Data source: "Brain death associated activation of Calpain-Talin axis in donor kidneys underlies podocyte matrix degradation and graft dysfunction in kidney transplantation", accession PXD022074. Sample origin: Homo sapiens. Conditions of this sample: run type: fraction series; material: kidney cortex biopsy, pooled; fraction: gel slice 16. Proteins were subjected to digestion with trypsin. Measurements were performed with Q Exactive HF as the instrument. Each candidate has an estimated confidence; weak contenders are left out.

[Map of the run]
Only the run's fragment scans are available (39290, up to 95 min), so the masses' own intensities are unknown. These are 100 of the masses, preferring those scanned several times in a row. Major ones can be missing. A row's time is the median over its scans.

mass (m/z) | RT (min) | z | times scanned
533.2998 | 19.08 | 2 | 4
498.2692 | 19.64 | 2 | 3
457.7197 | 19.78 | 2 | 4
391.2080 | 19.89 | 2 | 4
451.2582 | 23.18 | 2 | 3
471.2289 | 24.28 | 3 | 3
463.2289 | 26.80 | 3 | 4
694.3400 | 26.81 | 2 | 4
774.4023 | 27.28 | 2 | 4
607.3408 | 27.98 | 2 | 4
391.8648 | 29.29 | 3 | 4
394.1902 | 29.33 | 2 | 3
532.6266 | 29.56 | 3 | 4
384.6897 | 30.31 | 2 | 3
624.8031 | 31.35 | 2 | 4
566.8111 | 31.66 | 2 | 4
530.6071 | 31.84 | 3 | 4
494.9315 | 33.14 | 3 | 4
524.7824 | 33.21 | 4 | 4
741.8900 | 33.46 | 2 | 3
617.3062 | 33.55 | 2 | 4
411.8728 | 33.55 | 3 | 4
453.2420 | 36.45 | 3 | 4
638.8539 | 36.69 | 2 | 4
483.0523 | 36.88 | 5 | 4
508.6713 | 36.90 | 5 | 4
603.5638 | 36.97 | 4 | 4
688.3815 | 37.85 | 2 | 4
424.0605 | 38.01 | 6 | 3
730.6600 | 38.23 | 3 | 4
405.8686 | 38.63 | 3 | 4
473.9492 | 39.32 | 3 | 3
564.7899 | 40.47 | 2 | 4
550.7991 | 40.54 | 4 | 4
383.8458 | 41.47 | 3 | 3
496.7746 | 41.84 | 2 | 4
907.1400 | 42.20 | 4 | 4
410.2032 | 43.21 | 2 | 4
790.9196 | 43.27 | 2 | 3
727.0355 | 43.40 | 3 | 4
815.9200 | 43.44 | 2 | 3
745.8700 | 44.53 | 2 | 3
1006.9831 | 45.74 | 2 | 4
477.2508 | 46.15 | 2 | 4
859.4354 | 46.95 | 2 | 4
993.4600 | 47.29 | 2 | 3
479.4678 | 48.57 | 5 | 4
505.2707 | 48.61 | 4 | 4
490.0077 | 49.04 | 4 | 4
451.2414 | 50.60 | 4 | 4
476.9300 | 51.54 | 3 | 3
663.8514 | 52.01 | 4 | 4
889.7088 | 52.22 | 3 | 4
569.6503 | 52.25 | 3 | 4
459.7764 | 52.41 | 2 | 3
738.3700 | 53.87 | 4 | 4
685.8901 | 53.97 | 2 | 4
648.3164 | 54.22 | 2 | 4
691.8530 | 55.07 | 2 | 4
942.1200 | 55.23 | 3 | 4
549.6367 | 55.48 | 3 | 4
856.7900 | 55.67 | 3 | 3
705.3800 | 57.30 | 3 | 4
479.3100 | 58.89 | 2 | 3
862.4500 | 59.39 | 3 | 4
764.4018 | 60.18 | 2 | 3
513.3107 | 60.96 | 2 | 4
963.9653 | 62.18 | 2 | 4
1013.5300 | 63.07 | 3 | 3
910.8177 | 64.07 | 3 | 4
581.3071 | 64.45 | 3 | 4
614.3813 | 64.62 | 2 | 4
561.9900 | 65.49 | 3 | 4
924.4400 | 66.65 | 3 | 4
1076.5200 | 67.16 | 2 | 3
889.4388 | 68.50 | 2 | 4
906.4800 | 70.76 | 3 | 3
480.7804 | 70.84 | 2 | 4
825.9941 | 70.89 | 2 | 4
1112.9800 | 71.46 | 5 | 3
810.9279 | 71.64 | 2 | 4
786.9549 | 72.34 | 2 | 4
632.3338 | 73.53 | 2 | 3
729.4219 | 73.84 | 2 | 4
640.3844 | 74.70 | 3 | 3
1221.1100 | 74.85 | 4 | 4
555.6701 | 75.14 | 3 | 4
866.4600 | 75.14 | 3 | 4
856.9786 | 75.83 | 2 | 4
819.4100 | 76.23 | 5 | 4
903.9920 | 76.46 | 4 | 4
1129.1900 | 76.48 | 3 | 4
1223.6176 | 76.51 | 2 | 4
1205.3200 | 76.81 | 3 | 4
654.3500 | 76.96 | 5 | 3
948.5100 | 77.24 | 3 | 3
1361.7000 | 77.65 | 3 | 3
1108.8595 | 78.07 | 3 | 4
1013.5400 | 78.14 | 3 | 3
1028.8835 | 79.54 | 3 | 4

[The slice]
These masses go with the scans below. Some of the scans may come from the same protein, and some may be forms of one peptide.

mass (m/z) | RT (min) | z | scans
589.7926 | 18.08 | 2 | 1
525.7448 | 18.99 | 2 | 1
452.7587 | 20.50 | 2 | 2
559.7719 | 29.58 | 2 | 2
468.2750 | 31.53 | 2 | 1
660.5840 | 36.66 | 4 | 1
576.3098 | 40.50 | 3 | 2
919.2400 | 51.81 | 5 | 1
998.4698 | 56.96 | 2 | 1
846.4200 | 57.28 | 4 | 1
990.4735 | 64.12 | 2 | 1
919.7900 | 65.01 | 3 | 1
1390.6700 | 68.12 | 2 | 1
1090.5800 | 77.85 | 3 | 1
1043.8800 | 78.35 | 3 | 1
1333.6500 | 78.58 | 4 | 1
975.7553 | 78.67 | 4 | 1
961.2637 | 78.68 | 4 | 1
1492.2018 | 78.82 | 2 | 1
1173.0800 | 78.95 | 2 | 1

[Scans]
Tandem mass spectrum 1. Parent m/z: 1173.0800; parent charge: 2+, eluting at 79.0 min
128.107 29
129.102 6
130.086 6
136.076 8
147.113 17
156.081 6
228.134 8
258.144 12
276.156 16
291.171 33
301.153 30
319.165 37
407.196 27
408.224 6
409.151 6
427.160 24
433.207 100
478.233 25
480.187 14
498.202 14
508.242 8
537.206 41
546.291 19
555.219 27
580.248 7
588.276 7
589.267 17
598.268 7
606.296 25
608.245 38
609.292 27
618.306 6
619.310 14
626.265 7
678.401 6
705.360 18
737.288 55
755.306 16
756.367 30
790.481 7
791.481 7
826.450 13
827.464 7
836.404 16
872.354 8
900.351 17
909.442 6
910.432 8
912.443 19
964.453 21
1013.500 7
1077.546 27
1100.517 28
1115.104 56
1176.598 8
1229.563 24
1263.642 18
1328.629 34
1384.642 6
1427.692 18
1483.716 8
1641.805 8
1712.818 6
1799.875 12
Hits:
1. (ac)-IYNLGTGTGYSVLQMVQAMEK (strong)
Annotated peaks: {"a1": 128.11, "y1-H2O": 129.10, "y1-NH3": 130.09, "immonium Y": 136.08, "y1": 147.11, "NL internal": 228.13, "y2-H2O": 258.14, "y2": 276.16, "a2": 291.17, "b2-H2O": 301.15, "b2": 319.17, "y3": 407.20, "b3": 433.21, "y4": 478.23, "b4": 546.29, "y5-H2O": 588.28, "y5-NH3": 589.27, "y5": 606.30, "y6": 705.36, "y7": 836.40, "y8": 964.45, "y9": 1077.55, "y10": 1176.60, "y11": 1263.64, "y13": 1483.72, "y15": 1641.81, "y17": 1799.88}

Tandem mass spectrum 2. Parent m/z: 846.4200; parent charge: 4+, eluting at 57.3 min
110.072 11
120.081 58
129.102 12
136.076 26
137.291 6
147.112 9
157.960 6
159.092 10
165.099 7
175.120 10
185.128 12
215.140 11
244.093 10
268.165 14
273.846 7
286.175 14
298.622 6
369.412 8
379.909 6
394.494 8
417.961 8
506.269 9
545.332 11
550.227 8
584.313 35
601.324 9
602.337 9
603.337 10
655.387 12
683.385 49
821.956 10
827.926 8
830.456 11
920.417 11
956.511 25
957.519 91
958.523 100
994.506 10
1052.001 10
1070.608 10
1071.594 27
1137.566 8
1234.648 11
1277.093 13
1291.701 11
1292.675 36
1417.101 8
Hits:
1. REALNVFGNDYDTEDGTGVRDYIHVVDLAK at M+1 (weak)
2. REALNVFGN(deam)DYDTEDGTGVRDYIHVVDLAK (very weak)
Annotated peaks (first sequence): {"immonium H": 110.07, "immonium F": 120.08, "y1-H2O": 129.10, "immonium Y": 136.08, "y1": 147.11, "y5": 545.33, "b5": 584.31, "a6": 655.39, "b6": 683.39, "y15++": 821.96, "b7": 830.46, "y18++": 994.51, "y19++": 1052.00}

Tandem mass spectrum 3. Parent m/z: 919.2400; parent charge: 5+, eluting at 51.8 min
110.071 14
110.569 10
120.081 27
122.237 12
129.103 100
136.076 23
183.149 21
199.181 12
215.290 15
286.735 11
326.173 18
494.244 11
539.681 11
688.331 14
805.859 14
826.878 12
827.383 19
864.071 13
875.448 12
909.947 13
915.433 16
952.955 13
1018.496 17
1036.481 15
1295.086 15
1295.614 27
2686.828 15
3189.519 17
Hits:
1. KVVSC(cam)LSTC(cam)IFPDKTTYPIDETMIHNGPPHNSNFGYSYAK at M+3 (weak)
Annotated peaks: {"immonium H": 110.07, "immonium F": 120.08, "y1-H2O": 129.10, "immonium Y": 136.08, "PID internal": 326.17, "y6": 688.33, "y15++": 826.88, "y15++ 13C": 827.38, "y9": 1036.48, "y23++": 1295.09}

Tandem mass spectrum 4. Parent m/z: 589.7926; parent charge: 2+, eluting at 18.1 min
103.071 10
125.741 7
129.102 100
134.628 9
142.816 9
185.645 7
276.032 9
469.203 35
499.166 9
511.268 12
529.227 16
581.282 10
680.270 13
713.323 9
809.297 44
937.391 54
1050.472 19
Hits:
1. KLKEQC(cam)GC(cam)R (very strong)
Annotated peaks: {"y7++": 469.20, "parent-NH3++": 581.28, "y6": 809.30, "y7": 937.39, "y8": 1050.47}

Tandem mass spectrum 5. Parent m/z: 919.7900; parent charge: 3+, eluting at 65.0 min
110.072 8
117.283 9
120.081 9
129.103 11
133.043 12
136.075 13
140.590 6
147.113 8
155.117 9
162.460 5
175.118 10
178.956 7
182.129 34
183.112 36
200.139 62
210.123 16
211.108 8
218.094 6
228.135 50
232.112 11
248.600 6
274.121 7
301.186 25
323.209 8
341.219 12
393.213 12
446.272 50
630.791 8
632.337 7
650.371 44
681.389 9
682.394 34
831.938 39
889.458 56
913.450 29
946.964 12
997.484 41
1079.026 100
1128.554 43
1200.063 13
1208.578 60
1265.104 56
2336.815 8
Hits:
1. QVIC(cam)VYTDDFTDRLGVLEADSAIR at M+1 (very strong)
Annotated peaks: {"immonium F": 120.08, "immonium C(cam)": 133.04, "immonium Y": 136.08, "y1": 175.12, "a2": 200.14, "b2-H2O": 210.12, "b2-NH3": 211.11, "b2": 228.14, "IC(cam) internal": 274.12, "b3-H2O": 323.21, "b3": 341.22, "y4": 446.27, "y6": 632.34, "y12++": 650.37, "y15++": 831.94, "y16++": 889.46, "parent-H2O+++": 913.45, "y17++": 946.96, "y18++": 997.48, "y19++": 1079.03, "y20++": 1128.55, "y21-NH3++": 1200.06, "y21++": 1208.58, "y22++": 1265.10}

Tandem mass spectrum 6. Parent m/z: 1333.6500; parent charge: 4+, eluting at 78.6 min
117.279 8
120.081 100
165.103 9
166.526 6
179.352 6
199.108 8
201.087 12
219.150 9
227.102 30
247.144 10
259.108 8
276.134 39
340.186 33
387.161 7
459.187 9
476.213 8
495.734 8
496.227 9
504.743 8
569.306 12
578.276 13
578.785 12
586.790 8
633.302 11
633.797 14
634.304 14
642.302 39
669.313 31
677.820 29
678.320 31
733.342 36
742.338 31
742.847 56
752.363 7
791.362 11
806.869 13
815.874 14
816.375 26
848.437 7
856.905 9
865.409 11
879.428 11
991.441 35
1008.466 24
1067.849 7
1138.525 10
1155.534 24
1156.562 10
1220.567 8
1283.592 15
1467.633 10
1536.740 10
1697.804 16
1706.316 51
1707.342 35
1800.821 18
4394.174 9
Hits: unknown

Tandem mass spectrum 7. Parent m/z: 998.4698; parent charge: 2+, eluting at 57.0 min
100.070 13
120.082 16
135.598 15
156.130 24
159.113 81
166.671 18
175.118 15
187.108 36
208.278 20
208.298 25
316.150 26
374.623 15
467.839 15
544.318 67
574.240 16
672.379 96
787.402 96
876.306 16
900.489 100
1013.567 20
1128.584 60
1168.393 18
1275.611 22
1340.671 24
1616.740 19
Hits:
1. SVEFEEM(ox)DILDQGALQR (very strong)
Annotated peaks: {"immonium F": 120.08, "a2": 159.11, "y1": 175.12, "b2": 187.11, "b3": 316.15, "y5": 544.32, "b5-H2O": 574.24, "y6": 672.38, "y7": 787.40, "y8": 900.49, "y9": 1013.57, "y10": 1128.58, "y12-CH4SO": 1340.67}

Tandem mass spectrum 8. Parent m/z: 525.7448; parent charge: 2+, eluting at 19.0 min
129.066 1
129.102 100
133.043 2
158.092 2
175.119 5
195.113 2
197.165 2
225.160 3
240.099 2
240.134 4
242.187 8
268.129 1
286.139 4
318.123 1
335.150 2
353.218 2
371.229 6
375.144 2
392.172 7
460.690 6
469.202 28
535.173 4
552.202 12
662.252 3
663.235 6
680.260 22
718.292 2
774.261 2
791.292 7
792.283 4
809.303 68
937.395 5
Relative to scan 4, the neutral mass is about 128.10 Da lighter. Recurring here: that scan's y6, y7 and y7++.
Hits:
1. LKEQC(cam)GC(cam)R (very strong)
Annotated peaks: {"immonium C(cam)": 133.04, "y1-NH3": 158.09, "y1": 175.12, "b2-NH3": 225.16, "b2": 242.19, "y2-NH3": 318.12, "y2": 335.15, "b3-H2O": 353.22, "b3": 371.23, "y3-NH3": 375.14, "y3": 392.17, "y7-NH3++": 460.69, "y7++": 469.20, "y4-NH3": 535.17, "y4": 552.20, "y5-NH3": 663.24, "y5": 680.26, "y6-H2O": 791.29, "y6-NH3": 792.28, "y6": 809.30, "y7": 937.40}

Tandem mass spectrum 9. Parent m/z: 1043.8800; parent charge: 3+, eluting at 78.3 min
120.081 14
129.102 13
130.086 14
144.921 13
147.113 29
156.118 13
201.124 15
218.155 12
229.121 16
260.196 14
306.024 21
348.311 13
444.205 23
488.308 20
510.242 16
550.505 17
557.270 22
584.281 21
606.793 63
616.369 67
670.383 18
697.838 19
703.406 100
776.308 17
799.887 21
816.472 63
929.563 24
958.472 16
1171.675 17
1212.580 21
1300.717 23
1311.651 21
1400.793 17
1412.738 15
Hits:
1. FPQHTIM(ox)AGNVVTGEMVEELILSGADIIK at M+1 (very strong)
Annotated peaks: {"immonium F": 120.08, "y1-H2O": 129.10, "y1-NH3": 130.09, "y1": 147.11, "VT internal": 201.12, "y2": 260.20, "y4": 488.31, "b4": 510.24, "b10++": 557.27, "b11++": 606.79, "y6": 616.37, "b13-H2O++": 697.84, "y7": 703.41, "b15++": 799.89, "y8": 816.47, "y9": 929.56, "y11": 1171.68, "b11": 1212.58, "y12": 1300.72, "b12": 1311.65}

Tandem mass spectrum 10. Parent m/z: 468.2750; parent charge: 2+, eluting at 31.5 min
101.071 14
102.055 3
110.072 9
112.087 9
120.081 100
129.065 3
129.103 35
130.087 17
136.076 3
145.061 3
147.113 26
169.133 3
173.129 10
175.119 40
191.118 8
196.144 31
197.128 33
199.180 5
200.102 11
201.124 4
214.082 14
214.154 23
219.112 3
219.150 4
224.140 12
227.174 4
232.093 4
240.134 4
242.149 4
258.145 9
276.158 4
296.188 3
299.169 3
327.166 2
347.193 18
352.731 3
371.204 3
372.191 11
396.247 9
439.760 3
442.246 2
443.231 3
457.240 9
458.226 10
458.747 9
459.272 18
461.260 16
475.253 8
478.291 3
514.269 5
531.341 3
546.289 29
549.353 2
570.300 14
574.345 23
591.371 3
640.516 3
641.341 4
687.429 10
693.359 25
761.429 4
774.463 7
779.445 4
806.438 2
Hits:
1. GSSLLFRR (very strong)
Annotated peaks: {"immonium R-NH3": 112.09, "immonium F": 120.08, "b2": 145.06, "y1": 175.12, "b3-H2O": 214.08, "b3": 232.09, "y4++": 296.19, "b4-H2O": 327.17, "y5++": 352.73, "y6++": 396.25, "y7++": 439.76, "parent-H2O++": 459.27, "y3-NH3": 461.26, "y3": 478.29, "y4-NH3": 574.35, "y4": 591.37, "y5-NH3": 687.43, "b7": 761.43, "y6-NH3": 774.46}

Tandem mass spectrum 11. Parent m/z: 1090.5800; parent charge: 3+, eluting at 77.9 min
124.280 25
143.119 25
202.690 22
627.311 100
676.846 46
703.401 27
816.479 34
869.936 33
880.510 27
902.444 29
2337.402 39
Hits:
1. RFPQHTIMAGNVVTGEMVEELILSGADIIK at M+1 (weak)
Annotated peaks: {"b11++": 627.31, "b12++": 676.85, "y7": 703.40, "y8": 816.48, "b16++": 869.94}

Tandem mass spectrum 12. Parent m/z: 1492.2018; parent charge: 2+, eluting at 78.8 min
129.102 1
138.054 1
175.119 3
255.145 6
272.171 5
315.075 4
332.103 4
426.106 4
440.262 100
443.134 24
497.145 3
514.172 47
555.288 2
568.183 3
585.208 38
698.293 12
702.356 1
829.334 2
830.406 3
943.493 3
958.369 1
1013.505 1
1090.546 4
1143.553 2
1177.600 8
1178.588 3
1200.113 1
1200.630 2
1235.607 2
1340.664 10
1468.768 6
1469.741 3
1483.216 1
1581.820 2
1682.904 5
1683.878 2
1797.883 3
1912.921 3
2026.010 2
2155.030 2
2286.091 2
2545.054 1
Hits:
1. C(pyrocam)GNQAAIMELDDTLKYSFLQFDPAPR (moderate)
Annotated peaks: {"y1": 175.12, "y2-NH3": 255.15, "y2": 272.17, "b3": 315.08, "b4-NH3": 426.11, "y4": 440.26, "b4": 443.13, "b5-NH3": 497.15, "b5": 514.17, "y5": 555.29, "b6-NH3": 568.18, "b6": 585.21, "b7": 698.29, "y6": 702.36, "b8": 829.33, "y7": 830.41, "y8": 943.49, "b9": 958.37, "y17++": 1013.51, "y9": 1090.55, "y19++": 1143.55, "y10": 1177.60, "y20++": 1200.11, "y21++": 1235.61, "y11": 1340.66, "y12": 1468.77, "parent-H2O++": 1483.22, "y13": 1581.82, "y14": 1682.90, "y15": 1797.88, "y16": 1912.92, "y17": 2026.01, "y18": 2155.03, "y19": 2286.09}

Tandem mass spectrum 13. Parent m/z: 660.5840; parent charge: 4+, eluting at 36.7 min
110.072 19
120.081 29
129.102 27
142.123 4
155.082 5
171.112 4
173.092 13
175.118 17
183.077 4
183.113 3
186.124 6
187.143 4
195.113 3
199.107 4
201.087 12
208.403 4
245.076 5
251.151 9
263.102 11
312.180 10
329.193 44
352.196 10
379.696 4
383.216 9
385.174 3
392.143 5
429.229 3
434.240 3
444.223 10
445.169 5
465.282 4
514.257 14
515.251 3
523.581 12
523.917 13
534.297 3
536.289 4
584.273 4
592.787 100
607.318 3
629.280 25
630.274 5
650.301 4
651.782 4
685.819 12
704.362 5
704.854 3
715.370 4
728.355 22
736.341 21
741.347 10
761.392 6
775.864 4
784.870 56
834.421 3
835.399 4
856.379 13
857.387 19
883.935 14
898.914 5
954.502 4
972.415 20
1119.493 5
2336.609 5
Hits:
1. LTHLSYKEVPTADPTGVDRDDGPR (very strong)
Annotated peaks: {"immonium H": 110.07, "GP internal": 155.08, "PT-CO internal": 171.11, "TA internal": 173.09, "y1": 175.12, "a2": 187.14, "PT internal": 199.11, "HL internal": 251.15, "y3": 329.19, "b3": 352.20, "PTAD internal": 385.17, "y4": 444.22, "b4": 465.28, "y15+++": 523.58, "y15+++ 13C": 523.92, "b5-H2O": 534.30, "b9++": 536.29, "y11-NH3++": 584.27, "y11++": 592.79, "y12++": 650.30, "y13++": 685.82, "b6": 715.37, "y14++": 736.34, "y15-H2O++": 775.86, "y15++": 784.87, "y17++": 898.91, "b8-H2O": 954.50}
Probably co-isolated: EAFDEVDMAHR, charge 2, m/z 660.29; its peaks: b2 201.09, y2 312.18, y3 383.22, y4 514.26, y5 629.28, y6 728.36, y7 857.39, y8 972.42, y9 1119.49

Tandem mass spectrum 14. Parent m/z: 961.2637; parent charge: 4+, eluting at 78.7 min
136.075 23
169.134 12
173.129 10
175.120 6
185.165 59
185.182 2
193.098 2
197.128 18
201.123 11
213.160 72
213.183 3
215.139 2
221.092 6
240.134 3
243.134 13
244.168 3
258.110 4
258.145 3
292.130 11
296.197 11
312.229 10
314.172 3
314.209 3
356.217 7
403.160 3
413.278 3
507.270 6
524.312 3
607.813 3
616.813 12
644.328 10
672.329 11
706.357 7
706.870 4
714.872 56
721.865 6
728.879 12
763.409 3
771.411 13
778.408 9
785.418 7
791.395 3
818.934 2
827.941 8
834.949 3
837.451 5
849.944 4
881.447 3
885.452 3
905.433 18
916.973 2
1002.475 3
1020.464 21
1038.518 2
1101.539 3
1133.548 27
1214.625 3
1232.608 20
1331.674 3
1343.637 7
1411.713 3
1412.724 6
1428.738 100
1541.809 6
Hits:
1. VLVTGGAGYIGSHTVLELLEAGYLPVVIDNFHNAFR (very strong)
Annotated peaks: {"immonium Y": 136.08, "PV-CO internal": 169.13, "VT-CO internal": 173.13, "y1": 175.12, "a2": 185.17, "GY-CO internal": 193.10, "PV internal": 197.13, "VT internal": 201.12, "b2": 213.16, "LE-CO internal": 215.14, "GY internal": 221.09, "VTG-H2O internal": 240.13, "LE internal": 243.13, "EAG internal": 258.11, "VTG internal": 258.15, "AGY internal": 292.13, "PVV internal": 296.20, "b3": 312.23, "LEA internal": 314.17, "LVT internal": 314.21, "LEL internal": 356.22, "b4": 413.28, "y4": 507.27, "y10-H2O++": 607.81, "y10++": 616.81, "y5": 644.33, "y12-NH3++": 706.36, "b15++": 706.87, "y12++": 714.87, "b16++": 763.41, "y13++": 771.41, "y6": 791.40, "b17-H2O++": 818.93, "b17++": 827.94, "y15++": 881.45, "y7": 905.43, "y16++": 916.97, "y8": 1020.46, "y9": 1133.55, "y10-H2O": 1214.63, "y10": 1232.61, "y11": 1331.67, "y12-NH3": 1411.71, "y12": 1428.74, "y13": 1541.81}

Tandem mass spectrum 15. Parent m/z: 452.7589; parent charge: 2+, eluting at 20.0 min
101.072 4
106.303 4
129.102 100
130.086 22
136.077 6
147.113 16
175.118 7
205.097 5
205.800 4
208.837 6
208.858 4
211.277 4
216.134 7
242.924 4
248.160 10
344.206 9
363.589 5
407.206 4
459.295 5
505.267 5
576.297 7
Hits:
1. SKIADGSVK (strong)
Annotated peaks: {"y1-H2O": 129.10, "y1-NH3": 130.09, "y1": 147.11, "b2": 216.13, "y5": 505.27, "y6": 576.30}

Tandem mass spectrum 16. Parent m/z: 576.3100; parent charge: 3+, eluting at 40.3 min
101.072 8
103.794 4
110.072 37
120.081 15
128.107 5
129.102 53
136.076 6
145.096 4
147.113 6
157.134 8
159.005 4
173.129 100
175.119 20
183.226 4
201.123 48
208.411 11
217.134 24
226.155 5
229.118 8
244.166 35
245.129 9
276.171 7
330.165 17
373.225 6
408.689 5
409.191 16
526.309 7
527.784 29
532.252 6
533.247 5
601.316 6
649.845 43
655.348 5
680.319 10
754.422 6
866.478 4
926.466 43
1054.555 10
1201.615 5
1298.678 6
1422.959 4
Hits:
1. TVEVPFKGDVEHTIR (very strong)
Annotated peaks: {"immonium H": 110.07, "immonium F": 120.08, "a2": 173.13, "y1": 175.12, "b2": 201.12, "PF-CO internal": 217.13, "VE internal": 229.12, "PF internal": 245.13, "FK internal": 276.17, "b3": 330.17, "PFK internal": 373.23, "y4": 526.31, "y9++": 527.78, "b11++": 601.32, "y11++": 649.85, "y5": 655.35, "y6": 754.42, "y8": 926.47, "y9": 1054.56, "b11": 1201.62, "y11": 1298.68}

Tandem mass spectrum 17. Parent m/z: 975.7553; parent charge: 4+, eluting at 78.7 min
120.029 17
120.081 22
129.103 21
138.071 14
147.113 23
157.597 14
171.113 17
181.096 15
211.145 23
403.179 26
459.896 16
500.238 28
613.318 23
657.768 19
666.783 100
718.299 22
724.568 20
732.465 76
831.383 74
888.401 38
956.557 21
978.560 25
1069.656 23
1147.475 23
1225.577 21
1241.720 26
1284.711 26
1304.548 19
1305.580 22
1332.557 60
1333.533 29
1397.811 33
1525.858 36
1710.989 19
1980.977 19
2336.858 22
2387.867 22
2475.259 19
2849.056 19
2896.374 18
Hits:
1. RMDGGSGGLGSGDNAPTTEALFVALGAGVTALSHPLLYVK (strong)
Annotated peaks: {"immonium F": 120.08, "y1-H2O": 129.10, "y1": 147.11, "GL internal": 171.11, "PL internal": 211.15, "b3": 403.18, "PTTEA internal": 500.24, "PTTEAL internal": 613.32, "b15-H2O++": 657.77, "b15++": 666.78, "b8": 718.30, "y6": 732.47, "b9": 831.38, "b10": 888.40, "y8": 956.56, "y19++": 978.56, "y9": 1069.66, "b13": 1147.48, "y11": 1241.72, "y25++": 1284.71, "b15": 1332.56, "y13": 1397.81, "y15": 1525.86}

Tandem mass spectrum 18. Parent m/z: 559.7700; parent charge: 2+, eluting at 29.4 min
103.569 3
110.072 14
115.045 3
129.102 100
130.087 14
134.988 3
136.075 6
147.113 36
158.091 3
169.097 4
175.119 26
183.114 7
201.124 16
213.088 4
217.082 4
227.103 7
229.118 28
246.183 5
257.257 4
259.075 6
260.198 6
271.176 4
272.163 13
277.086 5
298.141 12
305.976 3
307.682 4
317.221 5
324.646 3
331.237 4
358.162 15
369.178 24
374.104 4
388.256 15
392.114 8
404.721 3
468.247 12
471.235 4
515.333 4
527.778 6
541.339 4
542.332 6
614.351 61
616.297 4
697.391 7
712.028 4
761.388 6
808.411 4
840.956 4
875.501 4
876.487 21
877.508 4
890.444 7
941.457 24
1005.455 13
Hits:
1. IDEM(ox)PEAAVK (strong)
Annotated peaks: {"y1-H2O": 129.10, "y1-NH3": 130.09, "y1": 147.11, "a2": 201.12, "b2": 229.12, "y2": 246.18, "PEA internal": 298.14, "y6++": 307.68, "y3": 317.22, "b3": 358.16, "PEAA internal": 369.18, "DEM(ox)-H2O internal": 374.10, "y4": 388.26, "DEM(ox) internal": 392.11, "PEAAV internal": 468.25, "parent-CH4SO++": 527.78, "y6": 614.35, "y7-CH4SO": 697.39, "y7": 761.39, "y8": 890.44, "y9-CH4SO": 941.46, "y9": 1005.46}

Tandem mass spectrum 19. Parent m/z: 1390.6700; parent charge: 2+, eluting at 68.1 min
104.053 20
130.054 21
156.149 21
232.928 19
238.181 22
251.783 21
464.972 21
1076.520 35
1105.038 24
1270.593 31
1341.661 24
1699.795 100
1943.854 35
Hits:
1. AFGAGADFVMLGGMLAGHSESGGELIER at M+1 (weak)
Annotated peaks: {"immonium M": 104.05, "y10": 1076.52, "y12": 1270.59, "y13": 1341.66, "y17": 1699.80}

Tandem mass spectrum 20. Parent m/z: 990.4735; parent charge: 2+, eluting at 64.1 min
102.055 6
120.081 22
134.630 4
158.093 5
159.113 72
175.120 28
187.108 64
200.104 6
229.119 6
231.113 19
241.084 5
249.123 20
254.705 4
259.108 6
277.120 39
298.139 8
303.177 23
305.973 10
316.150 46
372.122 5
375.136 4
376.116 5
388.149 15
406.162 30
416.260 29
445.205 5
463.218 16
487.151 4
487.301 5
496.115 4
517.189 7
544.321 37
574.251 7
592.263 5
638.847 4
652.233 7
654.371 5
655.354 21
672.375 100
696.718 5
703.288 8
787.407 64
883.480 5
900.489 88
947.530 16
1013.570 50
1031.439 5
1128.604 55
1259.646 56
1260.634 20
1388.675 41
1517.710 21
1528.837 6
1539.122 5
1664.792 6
Relative to scan 7, this peptide measures about 15.99 Da lighter. Recurring here: scan 7's b3, y1, y5, y6, y7, y8, y9 and y10.
Hits:
1. SVEFEEMDILDQGALQR (very strong)
Annotated peaks: {"immonium E": 102.06, "immonium F": 120.08, "y1-NH3": 158.09, "a2": 159.11, "y1": 175.12, "b2": 187.11, "VE internal": 229.12, "EF-CO internal": 249.12, "EF-H2O internal": 259.11, "EF internal": 277.12, "b3-H2O": 298.14, "y2": 303.18, "b3": 316.15, "EMD internal": 376.12, "EFE-H2O internal": 388.15, "EFE internal": 406.16, "y3": 416.26, "b4-H2O": 445.21, "b4": 463.22, "y4": 487.30, "y5": 544.32, "b5-H2O": 574.25, "b5": 592.26, "y6-NH3": 655.35, "y6": 672.38, "b6-H2O": 703.29, "y7": 787.41, "y8-NH3": 883.48, "y8": 900.49, "y9": 1013.57, "y10": 1128.60, "y11": 1259.65, "y12": 1388.68, "y13": 1517.71, "y14": 1664.79}

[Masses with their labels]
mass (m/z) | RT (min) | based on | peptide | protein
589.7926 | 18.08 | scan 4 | KLKEQC(cam)GC(cam)R | GALE
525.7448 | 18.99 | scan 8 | LKEQC(cam)GC(cam)R | GALE
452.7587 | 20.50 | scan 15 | SKIADGSVK | AKR1C3 (or a close relative)
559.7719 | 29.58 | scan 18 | IDEM(ox)PEAAVK | HDGF
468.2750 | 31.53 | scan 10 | GSSLLFRR | MTCH1
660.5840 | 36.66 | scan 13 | LTHLSYKEVPTADPTGVDRDDGPR | LRATD2
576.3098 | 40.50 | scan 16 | TVEVPFKGDVEHTIR | GMPR2
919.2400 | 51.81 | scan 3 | KVVSC(cam)LSTC(cam)IFPDKTTYPIDETMIHNGPPHNSNFGYSYAK at M+3 (uncertain) | GFUS, if the peptide is right
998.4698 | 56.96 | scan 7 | SVEFEEM(ox)DILDQGALQR | GALE
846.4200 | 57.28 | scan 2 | REALNVFGNDYDTEDGTGVRDYIHVVDLAK at M+1 (uncertain) | GALE
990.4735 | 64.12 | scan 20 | SVEFEEMDILDQGALQR | GALE
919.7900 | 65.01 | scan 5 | QVIC(cam)VYTDDFTDRLGVLEADSAIR at M+1 | C11orf68
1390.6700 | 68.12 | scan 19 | AFGAGADFVMLGGMLAGHSESGGELIER at M+1 (uncertain) | GMPR2, if the peptide is right
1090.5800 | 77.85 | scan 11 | RFPQHTIMAGNVVTGEMVEELILSGADIIK at M+1 (uncertain) | GMPR2, if the peptide is right
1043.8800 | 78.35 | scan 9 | FPQHTIM(ox)AGNVVTGEMVEELILSGADIIK at M+1 | GMPR2
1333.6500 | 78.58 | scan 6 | no label | -
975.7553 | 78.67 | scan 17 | RMDGGSGGLGSGDNAPTTEALFVALGAGVTALSHPLLYVK | MTCH1
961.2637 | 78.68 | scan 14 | VLVTGGAGYIGSHTVLELLEAGYLPVVIDNFHNAFR | GALE
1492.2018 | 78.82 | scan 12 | C(pyrocam)GNQAAIMELDDTLKYSFLQFDPAPR (uncertain) | PPP2CA (or a close relative), if the peptide is right
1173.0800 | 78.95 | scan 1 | (ac)-IYNLGTGTGYSVLQMVQAMEK | GALE

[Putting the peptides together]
- Scans 1, 2, 4, 7, 8, 14 and 20: 6 peptides of UDP-glucose 4-epimerase (GALE, Q14376). These scans cover residues 5-40, 59-75, 220-249 and 257-286 of its 348 residues.
- Scans 9 and 16: 2 peptides of GMP reductase 2 (GMPR2, Q9P2T1). These scans cover residues 149-177 and 292-306 of its 348 residues. Scans 11 and 19 may belong here too.
- Scans 10 and 17: 2 peptides of Mitochondrial carrier homolog 1 (MTCH1, Q9NZJ7). These scans cover residues 64-103 and 372-379 of its 389 residues.